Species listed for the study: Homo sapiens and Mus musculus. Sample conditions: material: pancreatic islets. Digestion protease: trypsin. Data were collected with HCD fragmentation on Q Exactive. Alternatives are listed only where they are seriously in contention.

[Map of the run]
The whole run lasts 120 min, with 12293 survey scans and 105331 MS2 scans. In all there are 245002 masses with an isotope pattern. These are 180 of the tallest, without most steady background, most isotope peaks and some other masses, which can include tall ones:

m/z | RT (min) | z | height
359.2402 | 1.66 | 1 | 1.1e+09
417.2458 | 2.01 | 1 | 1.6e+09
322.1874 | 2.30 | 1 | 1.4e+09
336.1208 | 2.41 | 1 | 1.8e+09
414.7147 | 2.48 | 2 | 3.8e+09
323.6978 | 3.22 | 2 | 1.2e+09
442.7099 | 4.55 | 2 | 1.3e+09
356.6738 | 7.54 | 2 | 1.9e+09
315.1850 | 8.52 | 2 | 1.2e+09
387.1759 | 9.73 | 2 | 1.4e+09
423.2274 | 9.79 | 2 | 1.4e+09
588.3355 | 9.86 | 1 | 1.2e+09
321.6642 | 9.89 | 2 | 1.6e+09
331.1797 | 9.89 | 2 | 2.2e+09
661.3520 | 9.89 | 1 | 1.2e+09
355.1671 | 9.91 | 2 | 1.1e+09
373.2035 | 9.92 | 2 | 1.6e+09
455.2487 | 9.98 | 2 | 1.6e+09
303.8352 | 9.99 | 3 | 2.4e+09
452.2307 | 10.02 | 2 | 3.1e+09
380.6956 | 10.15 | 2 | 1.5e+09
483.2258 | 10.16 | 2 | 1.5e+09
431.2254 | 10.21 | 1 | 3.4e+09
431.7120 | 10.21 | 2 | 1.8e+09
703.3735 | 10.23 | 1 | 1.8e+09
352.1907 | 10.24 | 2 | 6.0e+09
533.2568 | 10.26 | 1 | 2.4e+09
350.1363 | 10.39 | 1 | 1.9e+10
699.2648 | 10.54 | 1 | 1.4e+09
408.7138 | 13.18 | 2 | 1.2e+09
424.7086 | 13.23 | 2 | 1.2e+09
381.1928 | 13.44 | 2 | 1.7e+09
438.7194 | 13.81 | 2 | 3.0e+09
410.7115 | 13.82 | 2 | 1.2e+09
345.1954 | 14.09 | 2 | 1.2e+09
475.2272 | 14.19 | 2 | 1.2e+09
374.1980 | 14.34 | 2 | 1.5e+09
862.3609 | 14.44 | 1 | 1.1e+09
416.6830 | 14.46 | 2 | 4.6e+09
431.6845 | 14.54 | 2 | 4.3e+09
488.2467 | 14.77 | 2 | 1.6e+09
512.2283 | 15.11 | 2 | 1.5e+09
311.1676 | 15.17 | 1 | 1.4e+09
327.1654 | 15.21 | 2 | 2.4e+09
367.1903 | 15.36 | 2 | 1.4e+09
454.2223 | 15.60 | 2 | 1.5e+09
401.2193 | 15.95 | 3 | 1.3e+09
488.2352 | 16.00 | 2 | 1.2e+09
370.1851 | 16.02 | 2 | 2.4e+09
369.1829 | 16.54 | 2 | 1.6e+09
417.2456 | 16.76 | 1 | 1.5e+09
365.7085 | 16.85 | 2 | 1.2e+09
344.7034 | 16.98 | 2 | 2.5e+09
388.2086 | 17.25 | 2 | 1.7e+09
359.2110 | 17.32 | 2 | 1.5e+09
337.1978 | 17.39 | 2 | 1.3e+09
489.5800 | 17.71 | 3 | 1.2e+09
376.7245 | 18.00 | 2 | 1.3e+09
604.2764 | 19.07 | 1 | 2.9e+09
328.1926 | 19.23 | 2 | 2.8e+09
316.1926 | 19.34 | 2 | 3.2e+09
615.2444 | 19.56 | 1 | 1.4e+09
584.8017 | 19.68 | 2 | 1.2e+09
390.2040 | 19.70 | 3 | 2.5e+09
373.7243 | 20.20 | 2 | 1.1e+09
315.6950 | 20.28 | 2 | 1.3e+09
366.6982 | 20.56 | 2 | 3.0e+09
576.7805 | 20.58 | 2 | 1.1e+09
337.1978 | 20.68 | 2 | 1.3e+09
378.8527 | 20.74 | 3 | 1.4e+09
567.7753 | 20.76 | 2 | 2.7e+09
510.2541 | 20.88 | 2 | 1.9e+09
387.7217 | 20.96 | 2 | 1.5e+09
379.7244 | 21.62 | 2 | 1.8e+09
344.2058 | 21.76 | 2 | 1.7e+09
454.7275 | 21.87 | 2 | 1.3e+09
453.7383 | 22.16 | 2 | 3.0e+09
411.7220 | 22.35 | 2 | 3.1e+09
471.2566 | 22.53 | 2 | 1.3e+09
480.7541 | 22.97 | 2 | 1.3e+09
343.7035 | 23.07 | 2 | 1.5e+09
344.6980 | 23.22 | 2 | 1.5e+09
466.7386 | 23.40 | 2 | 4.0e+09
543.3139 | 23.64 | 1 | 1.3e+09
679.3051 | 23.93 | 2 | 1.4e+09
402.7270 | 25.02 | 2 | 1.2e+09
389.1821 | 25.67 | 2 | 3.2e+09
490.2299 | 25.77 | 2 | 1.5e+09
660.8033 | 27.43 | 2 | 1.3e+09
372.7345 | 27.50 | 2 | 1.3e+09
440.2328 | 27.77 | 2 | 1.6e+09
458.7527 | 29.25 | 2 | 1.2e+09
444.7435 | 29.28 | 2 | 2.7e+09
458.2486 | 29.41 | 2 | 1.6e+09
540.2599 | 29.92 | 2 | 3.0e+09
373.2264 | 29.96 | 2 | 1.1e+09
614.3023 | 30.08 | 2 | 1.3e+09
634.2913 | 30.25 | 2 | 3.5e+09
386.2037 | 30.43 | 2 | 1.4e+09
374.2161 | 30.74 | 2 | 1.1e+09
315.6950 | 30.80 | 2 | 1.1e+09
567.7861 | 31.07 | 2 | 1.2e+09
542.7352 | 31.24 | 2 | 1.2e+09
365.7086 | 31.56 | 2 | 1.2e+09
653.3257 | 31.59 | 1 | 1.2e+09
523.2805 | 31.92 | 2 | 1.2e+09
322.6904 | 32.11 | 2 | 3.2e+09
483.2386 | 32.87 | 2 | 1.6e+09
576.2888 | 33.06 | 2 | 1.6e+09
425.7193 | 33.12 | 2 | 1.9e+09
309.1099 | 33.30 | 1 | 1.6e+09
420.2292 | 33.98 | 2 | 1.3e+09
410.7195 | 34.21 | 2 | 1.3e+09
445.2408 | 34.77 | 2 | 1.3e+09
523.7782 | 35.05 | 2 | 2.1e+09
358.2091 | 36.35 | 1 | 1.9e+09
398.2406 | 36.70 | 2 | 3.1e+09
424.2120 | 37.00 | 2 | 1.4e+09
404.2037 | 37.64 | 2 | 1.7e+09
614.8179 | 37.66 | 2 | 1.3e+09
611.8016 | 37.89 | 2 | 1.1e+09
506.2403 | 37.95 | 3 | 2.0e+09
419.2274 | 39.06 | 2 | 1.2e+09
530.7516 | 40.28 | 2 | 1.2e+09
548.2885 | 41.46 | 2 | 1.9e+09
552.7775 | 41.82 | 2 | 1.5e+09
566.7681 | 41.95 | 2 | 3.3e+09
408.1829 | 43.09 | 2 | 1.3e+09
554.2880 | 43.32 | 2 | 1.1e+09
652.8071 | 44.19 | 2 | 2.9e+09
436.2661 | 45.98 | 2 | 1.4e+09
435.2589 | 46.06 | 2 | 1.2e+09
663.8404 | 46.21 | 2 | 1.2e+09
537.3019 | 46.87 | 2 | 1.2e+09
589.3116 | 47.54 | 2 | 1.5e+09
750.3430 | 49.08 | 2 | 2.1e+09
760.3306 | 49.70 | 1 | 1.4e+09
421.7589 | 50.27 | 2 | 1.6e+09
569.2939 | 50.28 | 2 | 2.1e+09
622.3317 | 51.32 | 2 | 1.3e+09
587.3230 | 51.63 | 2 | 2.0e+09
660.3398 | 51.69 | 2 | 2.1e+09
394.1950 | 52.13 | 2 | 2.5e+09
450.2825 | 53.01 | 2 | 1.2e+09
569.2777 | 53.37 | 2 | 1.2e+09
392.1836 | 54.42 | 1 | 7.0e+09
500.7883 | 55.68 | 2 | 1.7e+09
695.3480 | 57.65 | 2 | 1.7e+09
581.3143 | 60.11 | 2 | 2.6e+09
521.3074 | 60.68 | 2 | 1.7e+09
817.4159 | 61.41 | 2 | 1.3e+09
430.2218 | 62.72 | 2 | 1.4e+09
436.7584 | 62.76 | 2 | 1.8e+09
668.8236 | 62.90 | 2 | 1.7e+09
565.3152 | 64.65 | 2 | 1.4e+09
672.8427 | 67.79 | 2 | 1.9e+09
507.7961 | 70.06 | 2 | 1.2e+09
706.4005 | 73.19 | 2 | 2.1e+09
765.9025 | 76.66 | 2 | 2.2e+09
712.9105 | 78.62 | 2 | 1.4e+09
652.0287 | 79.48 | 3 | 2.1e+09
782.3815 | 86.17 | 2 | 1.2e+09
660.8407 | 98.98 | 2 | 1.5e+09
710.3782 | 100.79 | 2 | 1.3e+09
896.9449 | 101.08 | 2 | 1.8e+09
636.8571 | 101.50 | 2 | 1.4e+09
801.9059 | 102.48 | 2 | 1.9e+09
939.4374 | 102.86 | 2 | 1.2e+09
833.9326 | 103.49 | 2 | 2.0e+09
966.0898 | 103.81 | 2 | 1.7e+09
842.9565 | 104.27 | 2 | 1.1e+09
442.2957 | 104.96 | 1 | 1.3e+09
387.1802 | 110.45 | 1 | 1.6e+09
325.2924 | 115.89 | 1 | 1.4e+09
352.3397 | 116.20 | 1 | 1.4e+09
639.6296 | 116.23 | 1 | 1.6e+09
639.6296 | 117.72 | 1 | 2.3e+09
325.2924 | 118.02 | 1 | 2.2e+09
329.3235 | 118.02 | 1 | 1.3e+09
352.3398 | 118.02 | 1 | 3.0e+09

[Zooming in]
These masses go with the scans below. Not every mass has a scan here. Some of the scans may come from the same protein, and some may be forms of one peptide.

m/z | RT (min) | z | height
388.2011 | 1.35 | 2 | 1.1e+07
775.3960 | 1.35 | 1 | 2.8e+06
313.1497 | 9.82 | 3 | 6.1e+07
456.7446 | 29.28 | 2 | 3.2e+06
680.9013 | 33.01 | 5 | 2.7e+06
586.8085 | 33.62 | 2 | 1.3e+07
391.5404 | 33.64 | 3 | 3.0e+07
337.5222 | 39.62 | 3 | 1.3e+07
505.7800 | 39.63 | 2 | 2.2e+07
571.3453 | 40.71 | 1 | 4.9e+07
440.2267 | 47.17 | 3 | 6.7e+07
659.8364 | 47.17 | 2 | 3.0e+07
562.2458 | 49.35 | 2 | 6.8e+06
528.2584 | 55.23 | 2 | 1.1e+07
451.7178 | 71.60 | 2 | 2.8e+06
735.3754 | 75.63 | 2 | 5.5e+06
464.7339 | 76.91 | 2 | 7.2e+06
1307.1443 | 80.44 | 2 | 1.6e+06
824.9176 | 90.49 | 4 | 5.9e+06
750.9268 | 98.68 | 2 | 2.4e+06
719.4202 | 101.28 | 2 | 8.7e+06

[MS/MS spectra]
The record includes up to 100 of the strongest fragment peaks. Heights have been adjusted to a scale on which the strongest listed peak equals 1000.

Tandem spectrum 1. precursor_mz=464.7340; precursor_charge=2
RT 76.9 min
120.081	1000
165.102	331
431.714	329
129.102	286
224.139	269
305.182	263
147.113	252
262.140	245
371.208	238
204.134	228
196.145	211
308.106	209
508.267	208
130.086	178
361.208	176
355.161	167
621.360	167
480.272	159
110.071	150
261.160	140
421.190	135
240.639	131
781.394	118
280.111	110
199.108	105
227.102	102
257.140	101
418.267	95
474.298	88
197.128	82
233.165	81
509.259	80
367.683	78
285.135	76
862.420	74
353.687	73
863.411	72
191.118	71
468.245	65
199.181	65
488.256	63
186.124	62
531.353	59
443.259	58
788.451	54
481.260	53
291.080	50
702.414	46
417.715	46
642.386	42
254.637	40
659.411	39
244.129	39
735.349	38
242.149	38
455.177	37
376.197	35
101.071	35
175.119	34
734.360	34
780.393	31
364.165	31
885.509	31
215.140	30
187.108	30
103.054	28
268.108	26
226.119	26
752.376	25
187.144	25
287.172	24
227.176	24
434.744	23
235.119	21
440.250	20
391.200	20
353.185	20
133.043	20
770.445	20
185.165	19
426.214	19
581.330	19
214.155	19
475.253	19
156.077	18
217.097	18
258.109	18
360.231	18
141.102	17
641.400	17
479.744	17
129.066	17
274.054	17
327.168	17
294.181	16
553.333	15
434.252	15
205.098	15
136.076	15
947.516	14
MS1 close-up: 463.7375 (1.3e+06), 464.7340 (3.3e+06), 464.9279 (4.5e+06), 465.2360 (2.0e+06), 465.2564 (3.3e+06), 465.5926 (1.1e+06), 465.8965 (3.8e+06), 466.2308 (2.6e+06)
Peak assignments: 147.113 is y1, 262.140 is y2, 361.208 is y3, 621.360 is y5, 781.394 is y6, 391.200 is y6 2+, 308.106 is b2, 455.177 is b3, 129.102 is y1-H2O, 130.086 is y1-NH3, 244.129 is y2-H2O, 280.111 is a2, 360.231 is FLV internal, 421.190 is C[+57.0215]FL internal, 475.253 is FLVD internal, 120.081 is immonium F, 133.043 is immonium C(cam)
ID: FC[+57.0215]FLVDK (confidence 99%)
From: BAR/IMD domain-containing adapter protein 2-like 1 (BAIAP2L1, Q9UHR4)

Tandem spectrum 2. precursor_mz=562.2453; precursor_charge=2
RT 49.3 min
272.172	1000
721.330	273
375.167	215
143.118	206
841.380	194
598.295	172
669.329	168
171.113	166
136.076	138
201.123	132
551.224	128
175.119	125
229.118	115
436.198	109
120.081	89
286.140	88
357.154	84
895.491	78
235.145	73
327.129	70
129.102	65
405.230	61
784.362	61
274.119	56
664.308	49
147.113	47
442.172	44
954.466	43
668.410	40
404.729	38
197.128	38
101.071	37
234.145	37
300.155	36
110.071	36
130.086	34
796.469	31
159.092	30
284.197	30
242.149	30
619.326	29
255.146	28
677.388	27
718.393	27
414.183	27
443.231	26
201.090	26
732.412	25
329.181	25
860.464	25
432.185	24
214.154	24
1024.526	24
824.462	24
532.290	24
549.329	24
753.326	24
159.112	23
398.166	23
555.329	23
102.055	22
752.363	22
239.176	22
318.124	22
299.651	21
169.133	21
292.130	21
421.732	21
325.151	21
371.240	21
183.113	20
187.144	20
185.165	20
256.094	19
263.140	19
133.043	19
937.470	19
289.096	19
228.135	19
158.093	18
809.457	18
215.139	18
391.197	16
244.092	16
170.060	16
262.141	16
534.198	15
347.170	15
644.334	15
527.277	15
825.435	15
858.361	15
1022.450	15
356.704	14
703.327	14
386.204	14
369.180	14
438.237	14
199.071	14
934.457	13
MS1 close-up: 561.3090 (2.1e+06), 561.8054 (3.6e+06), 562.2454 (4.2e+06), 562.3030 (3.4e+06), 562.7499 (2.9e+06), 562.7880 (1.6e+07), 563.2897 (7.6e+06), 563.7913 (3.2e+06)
Peak assignments: 175.119 is y1, 436.198 is y3, 551.224 is y4, 664.308 is y5, 721.330 is y6, 199.071 is b2, 256.094 is b3, 158.093 is y1-NH3, 318.124 is y2-NH3, 534.198 is y4-NH3, 703.327 is y6-H2O, 442.172 is b5-H2O, 120.081 is immonium F, 133.043 is immonium C(cam)
ID: TD[-18.0106]GFGIDTC[+57.0215]R (confidence 80%); or T[-18.0106]DGFGIDTC[+57.0215]R (confidence 5%)
Positional isomers that this scan does not fully resolve.
From: Calpain small subunit 1 (CAPNS1, P04632)

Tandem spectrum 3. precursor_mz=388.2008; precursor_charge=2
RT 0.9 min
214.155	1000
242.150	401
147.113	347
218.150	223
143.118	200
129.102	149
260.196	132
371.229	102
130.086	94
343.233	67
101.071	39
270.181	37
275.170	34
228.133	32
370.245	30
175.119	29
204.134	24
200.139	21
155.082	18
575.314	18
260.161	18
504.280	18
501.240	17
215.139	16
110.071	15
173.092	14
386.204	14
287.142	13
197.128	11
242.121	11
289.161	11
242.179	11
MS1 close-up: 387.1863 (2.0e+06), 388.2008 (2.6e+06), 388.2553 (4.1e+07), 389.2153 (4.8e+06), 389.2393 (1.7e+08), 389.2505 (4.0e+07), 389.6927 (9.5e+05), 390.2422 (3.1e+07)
Peak assignments: 147.113 is y1, 218.150 is y2, 275.170 is y3, 504.280 is y5, 575.314 is y6, 129.102 is y1-H2O, 130.086 is y1-NH3, 200.139 is y2-H2O, 386.204 is y4-NH3, 173.092 is a2, 101.071 is immonium Q
ID: EAATQGAK (confidence 99%)
From: Omega-amidase NIT2 (NIT2, Q9NQR4)

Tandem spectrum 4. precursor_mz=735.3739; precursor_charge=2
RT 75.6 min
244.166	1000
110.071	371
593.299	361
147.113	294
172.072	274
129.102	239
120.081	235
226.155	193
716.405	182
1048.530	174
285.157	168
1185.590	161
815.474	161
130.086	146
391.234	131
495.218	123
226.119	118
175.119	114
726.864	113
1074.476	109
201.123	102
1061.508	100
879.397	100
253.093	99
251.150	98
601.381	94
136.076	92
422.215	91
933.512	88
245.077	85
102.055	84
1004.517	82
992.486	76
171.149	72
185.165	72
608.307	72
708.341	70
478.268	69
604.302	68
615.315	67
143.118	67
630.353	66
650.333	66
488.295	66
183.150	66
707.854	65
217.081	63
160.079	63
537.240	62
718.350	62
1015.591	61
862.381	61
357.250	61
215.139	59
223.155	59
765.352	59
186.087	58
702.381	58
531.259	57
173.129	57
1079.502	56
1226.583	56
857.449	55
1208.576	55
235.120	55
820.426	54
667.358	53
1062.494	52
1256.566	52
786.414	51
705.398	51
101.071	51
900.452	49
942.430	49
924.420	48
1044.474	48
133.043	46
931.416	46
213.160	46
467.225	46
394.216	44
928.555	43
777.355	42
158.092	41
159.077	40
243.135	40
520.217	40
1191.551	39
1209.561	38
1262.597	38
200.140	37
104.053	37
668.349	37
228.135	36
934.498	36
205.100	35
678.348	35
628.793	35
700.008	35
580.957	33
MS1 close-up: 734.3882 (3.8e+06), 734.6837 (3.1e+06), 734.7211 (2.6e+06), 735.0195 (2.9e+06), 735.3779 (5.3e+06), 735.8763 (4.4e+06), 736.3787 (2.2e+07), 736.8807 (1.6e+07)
Peak assignments: 147.113 is y1, 244.166 is y2, 391.234 is y3, 478.268 is y4, 705.398 is y6, 820.426 is y7, 933.512 is y8, 1048.530 is y9, 1185.590 is y10, 593.299 is y10 2+, 678.348 is y12 2+, 172.072 is b2, 285.157 is b3, 422.215 is b4, 537.240 is b5, 650.333 is b6, 765.352 is b7, 879.397 is b8, 992.486 is b9, 1079.502 is b10, 1226.583 is b11, 129.102 is y1-H2O, 130.086 is y1-NH3, 226.155 is y2-H2O, 520.217 is b5-NH3, 862.381 is b8-NH3, 1061.508 is b10-H2O, 1062.494 is b10-NH3, 531.259 is b10-H2O 2+, 1208.576 is b11-H2O, 1209.561 is b11-NH3, 726.864 is prec-NH3 2+, 173.129 is IS-CO internal, 200.140 is NI-CO internal, 201.123 is IS internal, 223.155 is IH-CO internal, 228.135 is NI internal, 251.150 is IH internal, 253.093 is HD internal, 110.071 is immonium H, 120.081 is immonium F
ID: NGIHDLDNISFPK (confidence 99%)
From: Proteasome subunit beta type-2 (PSMB2, P49721)

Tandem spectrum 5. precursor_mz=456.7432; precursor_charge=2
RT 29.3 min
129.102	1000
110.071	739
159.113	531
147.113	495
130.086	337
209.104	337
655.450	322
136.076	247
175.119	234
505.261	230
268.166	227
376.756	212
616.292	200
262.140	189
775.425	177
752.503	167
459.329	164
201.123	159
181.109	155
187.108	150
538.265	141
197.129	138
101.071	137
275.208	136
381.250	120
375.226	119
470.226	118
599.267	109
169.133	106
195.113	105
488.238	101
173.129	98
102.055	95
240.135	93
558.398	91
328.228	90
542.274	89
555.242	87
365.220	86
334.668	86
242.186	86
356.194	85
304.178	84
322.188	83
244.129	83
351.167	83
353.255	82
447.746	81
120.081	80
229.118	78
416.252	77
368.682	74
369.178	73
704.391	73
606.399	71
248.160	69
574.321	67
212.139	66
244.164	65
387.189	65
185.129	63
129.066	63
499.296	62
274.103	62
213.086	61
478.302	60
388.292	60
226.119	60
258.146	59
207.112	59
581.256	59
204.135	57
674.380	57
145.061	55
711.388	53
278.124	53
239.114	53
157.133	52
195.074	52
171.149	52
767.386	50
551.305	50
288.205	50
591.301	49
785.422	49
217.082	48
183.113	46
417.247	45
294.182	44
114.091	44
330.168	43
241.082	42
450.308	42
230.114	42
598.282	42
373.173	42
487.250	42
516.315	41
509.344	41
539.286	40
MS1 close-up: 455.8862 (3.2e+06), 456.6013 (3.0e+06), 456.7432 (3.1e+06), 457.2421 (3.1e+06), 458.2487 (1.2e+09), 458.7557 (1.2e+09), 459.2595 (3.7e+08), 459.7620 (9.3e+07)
Peak assignments: 147.113 is y1, 262.140 is y2, 375.226 is y3, 229.118 is b2, 330.168 is b3, 538.265 is b5, 129.102 is y1-H2O, 130.086 is y1-NH3, 244.129 is y2-H2O, 201.123 is a2, 447.746 is prec-H2O 2+, 322.188 is HAI internal, 110.071 is immonium H
ID: IDTHAIDK (confidence 70%)
From: Gamma-aminobutyric acid receptor subunit rho-1 (GABRR1, P24046), if the peptide is right
Likely also present: KEETQPPVALKK, 3+, precursor 456.60. Ions: 258.146 is b2, 275.208 is y2, 387.189 is b3, 388.292 is y3, 459.329 is y4, 488.238 is b4, 558.398 is y5, 616.292 is b5, 655.450 is y6, 752.503 is y7

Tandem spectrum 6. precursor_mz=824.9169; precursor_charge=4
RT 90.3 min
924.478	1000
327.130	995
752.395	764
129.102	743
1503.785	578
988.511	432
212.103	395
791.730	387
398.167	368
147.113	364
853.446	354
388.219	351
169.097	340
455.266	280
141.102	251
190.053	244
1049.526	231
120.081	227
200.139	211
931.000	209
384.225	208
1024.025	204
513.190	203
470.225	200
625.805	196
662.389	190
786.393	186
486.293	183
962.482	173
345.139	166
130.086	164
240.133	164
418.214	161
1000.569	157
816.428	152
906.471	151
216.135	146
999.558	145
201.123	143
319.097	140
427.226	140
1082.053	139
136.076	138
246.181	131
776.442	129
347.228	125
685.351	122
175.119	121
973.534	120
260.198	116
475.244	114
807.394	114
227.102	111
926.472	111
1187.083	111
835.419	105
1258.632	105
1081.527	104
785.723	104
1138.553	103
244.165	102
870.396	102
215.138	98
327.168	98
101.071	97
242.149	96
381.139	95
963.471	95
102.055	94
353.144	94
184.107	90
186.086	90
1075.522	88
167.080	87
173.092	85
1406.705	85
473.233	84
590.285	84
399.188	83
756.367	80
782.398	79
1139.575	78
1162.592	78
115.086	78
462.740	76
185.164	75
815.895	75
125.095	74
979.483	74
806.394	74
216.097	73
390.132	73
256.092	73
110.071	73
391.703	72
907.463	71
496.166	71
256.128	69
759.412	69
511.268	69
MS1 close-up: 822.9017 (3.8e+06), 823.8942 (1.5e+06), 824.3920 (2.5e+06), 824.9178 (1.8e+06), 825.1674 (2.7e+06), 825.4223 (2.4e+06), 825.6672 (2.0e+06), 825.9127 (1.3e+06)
Peak assignments: 147.113 is y1, 246.181 is y2, 347.228 is y3, 662.389 is y6, 776.442 is y7, 962.482 is y9, 1049.526 is y10, 1162.592 is y11, 1406.705 is y13, 1503.785 is y14, 752.395 is y14 2+, 816.428 is y15 2+, 931.000 is y18 2+, 988.511 is y19 2+, 1024.025 is y20 2+, 1081.527 is y21 2+, 1138.553 is y22 2+, 1187.083 is y23 2+, 791.730 is y23 3+, 169.097 is b2, 240.133 is b3, 327.168 is b4, 455.266 is b5, 782.398 is b8, 391.703 is b8 2+, 853.446 is b9, 427.226 is b9 2+, 924.478 is b10, 462.740 is b10 2+, 511.268 is b11 2+, 625.805 is b13 2+, 129.102 is y1-H2O, 130.086 is y1-NH3, 201.123 is y4-NH3 2+, 759.412 is y7-NH3, 473.233 is y9-NH3 2+, 835.419 is b9-H2O, 418.214 is b9-H2O 2+, 906.471 is b10-H2O, 907.463 is b10-NH3, 141.102 is a2, 173.092 is TA internal, 184.107 is PN-CO internal, 200.139 is AK internal, 212.103 is PN internal, 216.135 is SK internal, 227.102 is PE internal, 256.128 is PAS internal, 327.130 is PND internal, 345.139 is AN[+0.9840]GT internal, 384.225 is PASK internal, 398.167 is APND internal, 399.188 is PETA internal, 470.225 is PETAA internal, 513.190 is PNDAN[+0.9840] internal, 102.055 is immonium E, 120.081 is immonium F
ID: APASKPETAAPNDAN[+0.9840]GTAKPPFLSGENPFATVK (confidence 98%)
From: BAR/IMD domain-containing adapter protein 2-like 1 (BAIAP2L1, Q9UHR4)

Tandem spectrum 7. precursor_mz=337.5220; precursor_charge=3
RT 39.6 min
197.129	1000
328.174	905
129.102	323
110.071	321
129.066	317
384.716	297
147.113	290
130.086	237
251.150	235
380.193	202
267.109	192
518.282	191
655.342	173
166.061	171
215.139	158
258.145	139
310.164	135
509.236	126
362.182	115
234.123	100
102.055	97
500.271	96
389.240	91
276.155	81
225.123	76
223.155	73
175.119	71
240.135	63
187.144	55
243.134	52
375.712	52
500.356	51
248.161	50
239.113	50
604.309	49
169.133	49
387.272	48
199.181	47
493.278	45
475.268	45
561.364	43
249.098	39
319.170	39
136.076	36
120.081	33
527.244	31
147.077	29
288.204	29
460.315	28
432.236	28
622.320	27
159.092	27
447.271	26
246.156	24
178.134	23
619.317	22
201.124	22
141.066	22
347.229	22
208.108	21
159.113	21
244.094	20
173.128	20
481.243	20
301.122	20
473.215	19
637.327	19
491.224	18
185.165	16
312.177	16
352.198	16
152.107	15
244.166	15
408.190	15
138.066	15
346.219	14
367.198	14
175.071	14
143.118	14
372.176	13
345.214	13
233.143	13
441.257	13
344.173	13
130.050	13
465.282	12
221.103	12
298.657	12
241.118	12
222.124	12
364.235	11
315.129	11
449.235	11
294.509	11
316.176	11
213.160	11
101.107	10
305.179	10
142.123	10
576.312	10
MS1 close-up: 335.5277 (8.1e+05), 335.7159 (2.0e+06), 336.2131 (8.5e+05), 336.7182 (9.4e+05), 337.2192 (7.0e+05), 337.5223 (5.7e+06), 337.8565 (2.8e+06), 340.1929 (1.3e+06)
Peak assignments: 147.113 is y1, 276.155 is y2, 389.240 is y3, 518.282 is y4, 655.342 is y5, 328.174 is y5 2+, 384.716 is y6 2+, 441.257 is y7 2+, 294.509 is y7 3+, 243.134 is b2, 493.278 is b4, 622.320 is b5, 129.102 is y1-H2O, 130.086 is y1-NH3, 258.145 is y2-H2O, 500.271 is y4-H2O, 637.327 is y5-H2O, 319.170 is y5-H2O 2+, 375.712 is y6-H2O 2+, 225.123 is b2-H2O, 475.268 is b4-H2O, 604.309 is b5-H2O, 102.055 is a1, 215.139 is a2, 465.282 is a4, 223.155 is IH-CO internal, 239.113 is HE-CO internal, 249.098 is HE-H2O internal, 251.150 is IH internal, 267.109 is HE internal, 362.182 is IHE-H2O internal, 364.235 is IIH internal, 372.176 is ELE internal, 380.193 is IHE internal, 509.236 is HELE internal, 101.107 is immonium K, 110.071 is immonium H
ID: EIIHELEK (confidence 99%)
From: BAR/IMD domain-containing adapter protein 2-like 1 (BAIAP2L1, Q9UHR4)

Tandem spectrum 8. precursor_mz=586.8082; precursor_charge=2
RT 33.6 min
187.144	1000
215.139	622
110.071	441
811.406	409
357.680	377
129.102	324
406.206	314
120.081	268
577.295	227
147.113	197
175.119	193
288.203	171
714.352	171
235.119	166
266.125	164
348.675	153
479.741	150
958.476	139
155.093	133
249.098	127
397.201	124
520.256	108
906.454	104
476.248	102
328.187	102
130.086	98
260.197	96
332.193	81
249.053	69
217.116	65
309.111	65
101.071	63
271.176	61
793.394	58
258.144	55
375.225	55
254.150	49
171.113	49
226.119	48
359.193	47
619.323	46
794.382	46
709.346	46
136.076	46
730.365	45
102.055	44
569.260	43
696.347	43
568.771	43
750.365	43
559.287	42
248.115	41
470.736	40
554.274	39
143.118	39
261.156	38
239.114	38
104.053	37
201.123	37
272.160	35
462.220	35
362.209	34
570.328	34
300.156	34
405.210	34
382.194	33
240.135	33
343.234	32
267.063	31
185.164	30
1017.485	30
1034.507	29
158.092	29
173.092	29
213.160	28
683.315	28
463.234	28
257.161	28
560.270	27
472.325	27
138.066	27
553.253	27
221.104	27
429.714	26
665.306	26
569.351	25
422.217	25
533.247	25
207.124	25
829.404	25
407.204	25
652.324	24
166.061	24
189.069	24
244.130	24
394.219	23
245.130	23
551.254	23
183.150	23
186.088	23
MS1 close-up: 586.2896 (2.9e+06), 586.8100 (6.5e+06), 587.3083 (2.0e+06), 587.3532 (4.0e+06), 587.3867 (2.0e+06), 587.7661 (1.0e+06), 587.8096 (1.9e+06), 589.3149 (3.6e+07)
Peak assignments: 147.113 is y1, 261.156 is y2, 405.210 is y4, 476.248 is y5, 577.295 is y6, 714.352 is y7, 357.680 is y7 2+, 811.406 is y8, 406.206 is y8 2+, 958.476 is y9, 479.741 is y9 2+, 215.139 is b2, 362.209 is b3, 129.102 is y1-H2O, 130.086 is y1-NH3, 244.130 is y2-NH3, 559.287 is y6-H2O, 560.270 is y6-NH3, 696.347 is y7-H2O, 348.675 is y7-H2O 2+, 793.394 is y8-H2O, 794.382 is y8-NH3, 397.201 is y8-H2O 2+, 470.736 is y9-H2O 2+, 187.144 is a2, 173.092 is TA internal, 207.124 is PH-CO internal, 221.104 is HT-H2O internal, 235.119 is PH internal, 239.114 is HT internal, 245.130 is FP internal, 407.204 is PHTA internal, 551.254 is PHTAGS internal, 110.071 is immonium H, 120.081 is immonium F
ID: TIFPHTAGSNK (confidence 99%)
From: BAR/IMD domain-containing adapter protein 2-like 1 (BAIAP2L1, Q9UHR4)

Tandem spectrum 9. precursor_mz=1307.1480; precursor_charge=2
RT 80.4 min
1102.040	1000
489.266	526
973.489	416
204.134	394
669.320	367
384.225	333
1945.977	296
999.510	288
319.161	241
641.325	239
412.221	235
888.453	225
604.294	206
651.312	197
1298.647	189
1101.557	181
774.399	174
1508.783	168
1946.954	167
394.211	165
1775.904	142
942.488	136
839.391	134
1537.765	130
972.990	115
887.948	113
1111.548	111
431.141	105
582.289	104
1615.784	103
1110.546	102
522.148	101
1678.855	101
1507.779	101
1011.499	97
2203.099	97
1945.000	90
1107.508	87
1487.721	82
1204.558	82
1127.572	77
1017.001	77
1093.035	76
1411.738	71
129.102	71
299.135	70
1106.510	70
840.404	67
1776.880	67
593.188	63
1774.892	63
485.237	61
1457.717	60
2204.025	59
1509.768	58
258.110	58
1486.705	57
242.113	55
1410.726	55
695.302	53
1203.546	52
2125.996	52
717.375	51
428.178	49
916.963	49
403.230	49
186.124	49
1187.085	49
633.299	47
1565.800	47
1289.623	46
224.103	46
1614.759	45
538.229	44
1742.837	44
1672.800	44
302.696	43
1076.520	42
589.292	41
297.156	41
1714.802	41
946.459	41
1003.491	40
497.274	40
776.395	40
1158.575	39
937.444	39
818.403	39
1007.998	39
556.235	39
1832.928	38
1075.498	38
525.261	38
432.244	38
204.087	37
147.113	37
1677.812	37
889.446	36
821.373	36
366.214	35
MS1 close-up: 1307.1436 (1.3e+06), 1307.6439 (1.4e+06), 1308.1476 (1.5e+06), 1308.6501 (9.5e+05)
Peak assignments: 147.113 is y1, 204.134 is y2, 319.161 is y3, 432.244 is y4, 489.266 is y5, 604.294 is y6, 717.375 is y7, 774.399 is y8, 942.488 is y10, 999.510 is y11, 1127.572 is y12, 1410.726 is y15, 1507.779 is y16, 1774.892 is y19, 887.948 is y19 2+, 972.990 is y21 2+, 242.113 is b3, 299.135 is b4, 412.221 is b5, 525.261 is b6, 582.289 is b7, 669.320 is b8, 839.391 is b10, 1106.510 is b13, 1203.546 is b14, 1486.705 is b17, 1614.759 is b18, 129.102 is y1-H2O, 186.124 is y2-H2O, 1110.546 is y12-NH3, 1007.998 is y22-NH3 2+, 1093.035 is y24-NH3 2+, 224.103 is b3-H2O, 394.211 is b5-H2O, 651.312 is b8-H2O, 821.373 is b10-H2O, 384.225 is a5, 497.274 is a6, 641.325 is a8, 1298.647 is prec-NH3 2+, 258.110 is P[+15.9949]GS internal, 428.178 is P[+15.9949]GSP[+15.9949]G internal, 888.453 is y19 2+ isotope, 1107.508 is b13 isotope, 1111.548 is y12-NH3 isotope, 1411.738 is y15 isotope, 1487.721 is b17 isotope, 1508.783 is y16 isotope
ID: GPSGLP[+15.9949]GSP[+15.9949]GPP[+15.9949]GPP[+15.9949]GIQGPAGLDGLDGK (confidence 70%)
From: Collagen alpha-1(XVI) chain (COL16A1, Q07092), if the peptide is right

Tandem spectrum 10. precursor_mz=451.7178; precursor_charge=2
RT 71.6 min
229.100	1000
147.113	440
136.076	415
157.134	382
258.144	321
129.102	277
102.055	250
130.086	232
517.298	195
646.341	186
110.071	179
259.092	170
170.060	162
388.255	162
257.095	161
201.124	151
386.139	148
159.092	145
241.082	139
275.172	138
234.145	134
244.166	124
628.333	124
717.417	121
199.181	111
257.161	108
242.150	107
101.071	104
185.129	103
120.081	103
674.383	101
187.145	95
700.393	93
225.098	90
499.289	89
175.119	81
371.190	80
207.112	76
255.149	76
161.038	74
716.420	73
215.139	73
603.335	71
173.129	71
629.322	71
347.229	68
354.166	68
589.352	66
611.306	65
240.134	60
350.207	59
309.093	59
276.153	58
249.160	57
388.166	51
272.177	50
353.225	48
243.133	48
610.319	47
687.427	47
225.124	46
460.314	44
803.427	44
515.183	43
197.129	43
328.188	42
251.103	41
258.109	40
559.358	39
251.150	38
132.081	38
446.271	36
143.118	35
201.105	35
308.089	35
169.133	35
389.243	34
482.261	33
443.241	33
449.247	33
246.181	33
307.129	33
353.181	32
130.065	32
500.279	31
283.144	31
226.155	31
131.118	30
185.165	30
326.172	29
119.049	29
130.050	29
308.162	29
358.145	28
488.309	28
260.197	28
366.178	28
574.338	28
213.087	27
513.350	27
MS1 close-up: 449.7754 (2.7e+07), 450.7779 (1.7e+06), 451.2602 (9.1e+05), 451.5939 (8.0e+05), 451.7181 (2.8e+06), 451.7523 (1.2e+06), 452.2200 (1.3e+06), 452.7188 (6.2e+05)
Peak assignments: 147.113 is y1, 275.172 is y2, 388.255 is y3, 517.298 is y4, 646.341 is y5, 257.095 is b2, 386.139 is b3, 515.183 is b4, 129.102 is y1-H2O, 130.086 is y1-NH3, 257.161 is y2-H2O, 258.144 is y2-NH3, 499.289 is y4-H2O, 628.333 is y5-H2O, 229.100 is a2, 358.145 is a3, 353.181 is ELQ-H2O internal, 371.190 is ELQ internal, 101.071 is immonium Q, 102.055 is immonium E
ID: C[+39.9949]LEELQK (confidence 75%)
From: Proteasome subunit beta type-2 (PSMB2, P49721), if the peptide is right

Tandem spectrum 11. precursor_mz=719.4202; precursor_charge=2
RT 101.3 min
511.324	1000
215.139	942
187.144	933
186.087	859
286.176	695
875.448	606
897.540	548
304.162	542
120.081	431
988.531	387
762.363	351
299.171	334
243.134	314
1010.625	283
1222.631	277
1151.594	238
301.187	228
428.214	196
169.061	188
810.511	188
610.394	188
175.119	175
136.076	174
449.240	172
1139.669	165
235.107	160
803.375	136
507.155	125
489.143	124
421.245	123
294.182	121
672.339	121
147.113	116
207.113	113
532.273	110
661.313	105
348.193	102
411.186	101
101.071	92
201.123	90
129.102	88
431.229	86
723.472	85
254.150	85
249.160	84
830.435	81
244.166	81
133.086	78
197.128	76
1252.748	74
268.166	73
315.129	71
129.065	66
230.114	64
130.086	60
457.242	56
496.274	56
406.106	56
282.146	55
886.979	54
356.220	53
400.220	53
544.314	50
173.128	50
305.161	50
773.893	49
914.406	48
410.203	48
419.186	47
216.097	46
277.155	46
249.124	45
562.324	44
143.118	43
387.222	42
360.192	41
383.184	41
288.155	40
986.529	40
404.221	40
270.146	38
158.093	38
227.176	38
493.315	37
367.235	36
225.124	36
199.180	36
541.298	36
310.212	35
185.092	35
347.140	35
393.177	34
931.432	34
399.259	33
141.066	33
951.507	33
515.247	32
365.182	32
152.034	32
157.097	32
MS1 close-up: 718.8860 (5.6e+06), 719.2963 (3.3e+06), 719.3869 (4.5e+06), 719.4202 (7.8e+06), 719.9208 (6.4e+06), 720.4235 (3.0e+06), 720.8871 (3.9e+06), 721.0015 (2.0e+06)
Peak assignments: 147.113 is y1, 244.166 is y2, 301.187 is y3, 511.324 is y5, 610.394 is y6, 723.472 is y7, 810.511 is y8, 897.540 is y9, 1010.625 is y10, 1139.669 is y11, 1252.748 is y12, 186.087 is b2, 299.171 is b3, 428.214 is b4, 541.298 is b5, 129.102 is y1-H2O, 130.086 is y1-NH3, 169.061 is b2-NH3, 282.146 is b3-NH3, 410.203 is b4-H2O, 411.186 is b4-NH3, 158.093 is a2, 400.220 is a4, 268.166 is PLG internal, 270.146 is ISS-H2O internal, 288.155 is ISS internal, 310.212 is LVP internal, 356.220 is LEI internal, 367.235 is VPLG internal, 387.222 is SSLV internal, 101.071 is immonium Q
ID: GQLEISSLVPLGPK (confidence 99%)
From: Rho guanine nucleotide exchange factor 10-like protein (ARHGEF10L, Q9HCE6)
Likely also present: TLAYIITELDER, 2+, precursor 718.89. Ions: 175.119 is y1, 215.139 is b2, 286.176 is b3, 304.162 is y2, 419.186 is y3, 449.240 is b4, 532.273 is y4, 562.324 is b5, 661.313 is y5, 762.363 is y6, 875.448 is y7, 988.531 is y8, 1151.594 is y9, 1222.631 is y10

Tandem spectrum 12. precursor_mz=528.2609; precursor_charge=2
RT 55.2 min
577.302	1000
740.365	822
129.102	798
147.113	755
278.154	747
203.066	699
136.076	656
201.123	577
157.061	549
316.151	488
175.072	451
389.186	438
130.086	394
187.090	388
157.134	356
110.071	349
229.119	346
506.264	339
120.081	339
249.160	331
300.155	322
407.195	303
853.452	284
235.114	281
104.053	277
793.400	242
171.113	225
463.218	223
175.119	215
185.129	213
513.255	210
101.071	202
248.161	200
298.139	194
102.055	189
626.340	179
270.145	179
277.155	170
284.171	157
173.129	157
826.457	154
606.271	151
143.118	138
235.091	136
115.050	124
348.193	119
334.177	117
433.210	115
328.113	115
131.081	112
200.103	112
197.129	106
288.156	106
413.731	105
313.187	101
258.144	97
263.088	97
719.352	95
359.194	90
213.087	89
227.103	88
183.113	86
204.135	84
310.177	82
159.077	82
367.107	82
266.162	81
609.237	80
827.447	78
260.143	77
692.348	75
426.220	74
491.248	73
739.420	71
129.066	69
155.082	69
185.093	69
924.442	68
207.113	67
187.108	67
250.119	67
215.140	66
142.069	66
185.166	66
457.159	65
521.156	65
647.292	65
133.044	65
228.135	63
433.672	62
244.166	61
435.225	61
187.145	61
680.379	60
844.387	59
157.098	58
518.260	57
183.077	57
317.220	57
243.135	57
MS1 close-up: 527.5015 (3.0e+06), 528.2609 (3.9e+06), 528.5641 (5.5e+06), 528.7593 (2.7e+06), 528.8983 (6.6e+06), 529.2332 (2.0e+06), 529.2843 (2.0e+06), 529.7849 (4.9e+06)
Peak assignments: 147.113 is y1, 278.154 is y2, 407.195 is y3, 506.264 is y4, 577.302 is y5, 740.365 is y6, 853.452 is y7, 203.066 is b2, 316.151 is b3, 129.102 is y1-H2O, 130.086 is y1-NH3, 260.143 is y2-H2O, 389.186 is y3-H2O, 298.139 is b3-H2O, 175.072 is a2, 288.156 is a3, 300.155 is AVE internal, 334.177 is YAV internal, 348.193 is LYA internal, 463.218 is DLYA internal, 102.055 is immonium E, 104.053 is immonium M, 136.076 is immonium Y
ID: SDLYAVEMK (confidence 90%)
From: Omega-amidase NIT2 (NIT2, Q9NQR4)
Likely also present: DLSLLSHGGR, 2+, precursor 527.78. Ions: 175.119 is y1, 229.119 is b2, 426.220 is y4, 513.255 is y5, 626.340 is y6, 739.420 is y7, 826.457 is y8

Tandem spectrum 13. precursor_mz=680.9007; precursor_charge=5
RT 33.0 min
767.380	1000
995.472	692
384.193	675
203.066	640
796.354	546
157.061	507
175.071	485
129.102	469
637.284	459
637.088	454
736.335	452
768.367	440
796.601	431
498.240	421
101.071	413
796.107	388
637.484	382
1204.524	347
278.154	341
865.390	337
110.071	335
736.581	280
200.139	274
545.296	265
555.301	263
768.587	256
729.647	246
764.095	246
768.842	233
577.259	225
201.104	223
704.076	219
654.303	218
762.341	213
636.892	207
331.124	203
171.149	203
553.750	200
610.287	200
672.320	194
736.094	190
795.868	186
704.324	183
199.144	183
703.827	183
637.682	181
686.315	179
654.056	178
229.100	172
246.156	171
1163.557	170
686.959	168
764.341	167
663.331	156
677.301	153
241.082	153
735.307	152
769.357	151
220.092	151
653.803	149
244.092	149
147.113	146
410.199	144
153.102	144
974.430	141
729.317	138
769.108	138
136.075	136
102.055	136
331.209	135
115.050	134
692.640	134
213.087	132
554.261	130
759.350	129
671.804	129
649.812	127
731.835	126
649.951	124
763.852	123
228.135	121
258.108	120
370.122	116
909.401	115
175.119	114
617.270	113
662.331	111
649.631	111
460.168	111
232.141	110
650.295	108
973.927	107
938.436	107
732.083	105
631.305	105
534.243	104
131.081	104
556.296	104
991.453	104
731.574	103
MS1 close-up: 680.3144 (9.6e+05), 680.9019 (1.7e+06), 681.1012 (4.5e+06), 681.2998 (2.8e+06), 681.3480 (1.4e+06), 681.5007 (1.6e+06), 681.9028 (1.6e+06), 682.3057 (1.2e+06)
Peak assignments: 175.119 is y1, 232.141 is y2, 331.209 is y3, 555.301 is y5, 278.154 is y5 2+, 767.380 is y7, 384.193 is y7 2+, 995.472 is y9, 498.240 is y9 2+, 759.350 is y14 2+, 865.390 is y16 2+, 577.259 is y16 3+, 203.066 is b2, 331.124 is b3, 460.168 is b4, 175.071 is a2, 677.301 is prec-H2O 5+, 258.108 is AEG internal, 101.071 is immonium Q, 102.055 is immonium E, 110.071 is immonium H
ID: SDQEEAEGPRAEEDKPDGQAHEPMPDSHVGR (confidence 90%)
From: Rho guanine nucleotide exchange factor 10-like protein (ARHGEF10L, Q9HCE6)

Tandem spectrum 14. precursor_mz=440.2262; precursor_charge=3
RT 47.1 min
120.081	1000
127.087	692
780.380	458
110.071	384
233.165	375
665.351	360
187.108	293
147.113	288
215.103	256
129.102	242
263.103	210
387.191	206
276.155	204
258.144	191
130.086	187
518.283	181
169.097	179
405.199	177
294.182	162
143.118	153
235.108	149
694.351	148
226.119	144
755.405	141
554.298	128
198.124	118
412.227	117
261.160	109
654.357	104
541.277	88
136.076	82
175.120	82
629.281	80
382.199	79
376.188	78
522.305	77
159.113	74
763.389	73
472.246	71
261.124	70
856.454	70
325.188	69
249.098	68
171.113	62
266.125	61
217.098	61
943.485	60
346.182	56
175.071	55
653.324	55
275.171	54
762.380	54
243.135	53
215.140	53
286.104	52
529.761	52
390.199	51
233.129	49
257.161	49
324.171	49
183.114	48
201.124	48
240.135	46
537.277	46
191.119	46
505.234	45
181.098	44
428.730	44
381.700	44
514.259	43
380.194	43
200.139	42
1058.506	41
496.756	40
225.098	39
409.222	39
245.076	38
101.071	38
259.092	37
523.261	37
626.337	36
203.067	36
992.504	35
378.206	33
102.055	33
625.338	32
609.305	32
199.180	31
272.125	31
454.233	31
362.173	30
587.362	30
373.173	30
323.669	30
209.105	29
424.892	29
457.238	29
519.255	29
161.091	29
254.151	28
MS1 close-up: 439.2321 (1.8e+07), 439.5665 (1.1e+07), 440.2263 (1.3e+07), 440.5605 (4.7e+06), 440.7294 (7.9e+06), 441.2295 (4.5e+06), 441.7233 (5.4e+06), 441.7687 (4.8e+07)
Peak assignments: 147.113 is y1, 275.171 is y2, 412.227 is y3, 541.277 is y4, 654.357 is y5, 755.405 is y6, 378.206 is y6 2+, 856.454 is y7, 428.730 is y7 2+, 943.485 is y8, 472.246 is y8 2+, 1058.506 is y9, 529.761 is y9 2+, 261.160 is b2, 376.188 is b3, 129.102 is y1-H2O, 130.086 is y1-NH3, 257.161 is y2-H2O, 258.144 is y2-NH3, 523.261 is y4-H2O, 233.165 is a2, 380.194 is LEH internal, 101.071 is immonium Q, 102.055 is immonium E, 110.071 is immonium H, 120.081 is immonium F
ID: LFDSTTLEHQK (confidence 99%)
From: Eukaryotic translation initiation factor 3 subunit I (EIF3I, Q13347)

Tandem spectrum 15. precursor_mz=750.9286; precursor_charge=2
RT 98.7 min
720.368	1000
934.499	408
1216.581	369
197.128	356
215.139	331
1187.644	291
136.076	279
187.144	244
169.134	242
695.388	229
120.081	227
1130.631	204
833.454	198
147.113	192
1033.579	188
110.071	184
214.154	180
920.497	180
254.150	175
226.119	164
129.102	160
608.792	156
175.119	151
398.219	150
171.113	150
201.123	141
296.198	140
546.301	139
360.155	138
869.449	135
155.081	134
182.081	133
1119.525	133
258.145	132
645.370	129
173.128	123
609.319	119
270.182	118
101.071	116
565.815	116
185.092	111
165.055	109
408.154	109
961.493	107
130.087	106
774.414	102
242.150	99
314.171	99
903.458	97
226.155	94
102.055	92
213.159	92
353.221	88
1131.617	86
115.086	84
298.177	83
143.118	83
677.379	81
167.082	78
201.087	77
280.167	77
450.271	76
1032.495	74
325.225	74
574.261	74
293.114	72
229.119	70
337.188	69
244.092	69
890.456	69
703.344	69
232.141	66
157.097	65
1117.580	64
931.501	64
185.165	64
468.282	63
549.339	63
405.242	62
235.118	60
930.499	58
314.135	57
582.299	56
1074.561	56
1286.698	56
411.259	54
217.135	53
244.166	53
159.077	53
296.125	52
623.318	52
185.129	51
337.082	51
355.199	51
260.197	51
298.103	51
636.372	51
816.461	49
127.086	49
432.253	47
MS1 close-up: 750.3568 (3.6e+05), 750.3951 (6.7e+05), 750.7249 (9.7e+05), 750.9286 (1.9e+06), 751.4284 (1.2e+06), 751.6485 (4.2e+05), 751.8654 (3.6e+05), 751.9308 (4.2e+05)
Peak assignments: 147.113 is y1, 623.318 is y5, 720.368 is y6, 833.454 is y7, 934.499 is y8, 1033.579 is y9, 1130.631 is y10, 565.815 is y10 2+, 1187.644 is y11, 1286.698 is y12, 215.139 is b2, 468.282 is b5, 129.102 is y1-H2O, 130.087 is y1-NH3, 258.145 is y2-NH3, 703.344 is y6-NH3, 197.128 is b2-H2O, 296.198 is b3-H2O, 353.221 is b4-H2O, 450.271 is b5-H2O, 549.339 is b6-H2O, 187.144 is a2, 254.150 is VGP internal, 280.167 is PVT-H2O internal, 298.177 is PVT internal, 355.199 is TVGP internal, 411.259 is PVTL internal, 574.261 is PSNFQ internal, 101.071 is immonium Q, 120.081 is immonium F
ID: LTVGPVTLPSNFQK (confidence 99%)
From: Post-GPI attachment to proteins factor 6 (PGAP6, Q9HCN3)

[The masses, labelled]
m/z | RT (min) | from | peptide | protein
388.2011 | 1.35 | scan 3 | EAATQGAK | NIT2
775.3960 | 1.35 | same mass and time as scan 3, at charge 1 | EAATQGAK | NIT2
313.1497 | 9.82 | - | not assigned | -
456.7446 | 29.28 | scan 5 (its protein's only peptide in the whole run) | IDTHAIDK (uncertain) | GABRR1, if the peptide is right (rests on one peptide)
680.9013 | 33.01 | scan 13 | SDQEEAEGPRAEEDKPDGQAHEPMPDSHVGR | ARHGEF10L
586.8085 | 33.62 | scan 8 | TIFPHTAGSNK | BAIAP2L1
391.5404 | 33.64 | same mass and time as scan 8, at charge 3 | TIFPHTAGSNK | BAIAP2L1
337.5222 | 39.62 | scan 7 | EIIHELEK | BAIAP2L1
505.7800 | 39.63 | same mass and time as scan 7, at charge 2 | EIIHELEK | BAIAP2L1
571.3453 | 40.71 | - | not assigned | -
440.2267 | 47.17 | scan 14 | LFDSTTLEHQK | EIF3I
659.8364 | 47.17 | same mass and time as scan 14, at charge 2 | LFDSTTLEHQK | EIF3I
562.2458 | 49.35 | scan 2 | TD[-18.0106]GFGIDTC[+57.0215]R (site uncertain) | CAPNS1
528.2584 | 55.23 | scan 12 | SDLYAVEMK | NIT2
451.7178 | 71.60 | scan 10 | C[+39.9949]LEELQK (uncertain) | PSMB2, if the peptide is right
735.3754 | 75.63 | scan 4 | NGIHDLDNISFPK | PSMB2
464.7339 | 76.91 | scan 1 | FC[+57.0215]FLVDK | BAIAP2L1
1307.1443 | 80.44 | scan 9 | GPSGLP[+15.9949]GSP[+15.9949]GPP[+15.9949]GPP[+15.9949]GIQGPAGLDGLDGK (uncertain) | COL16A1, if the peptide is right
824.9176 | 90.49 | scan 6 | APASKPETAAPNDAN[+0.9840]GTAKPPFLSGENPFATVK | BAIAP2L1
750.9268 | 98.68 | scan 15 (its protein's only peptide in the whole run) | LTVGPVTLPSNFQK | PGAP6 (rests on one peptide)
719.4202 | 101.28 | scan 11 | GQLEISSLVPLGPK | ARHGEF10L

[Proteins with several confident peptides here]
- Scans 1, 6, 7 and 8: 4 peptides of BAR/IMD domain-containing adapter protein 2-like 1 (BAIAP2L1, Q9UHR4). These scans cover residues 99-106, 193-199, 346-356 and 464-496 of its 511 residues.
- Scans 3 and 12: 2 peptides of Omega-amidase NIT2 (NIT2, Q9NQR4). These scans cover residues 30-37 and 266-274 of its 276 residues.
- Scans 11 and 13: 2 peptides of Rho guanine nucleotide exchange factor 10-like protein (ARHGEF10L, Q9HCE6). These scans cover residues 583-596 and 1133-1163 of its 1279 residues.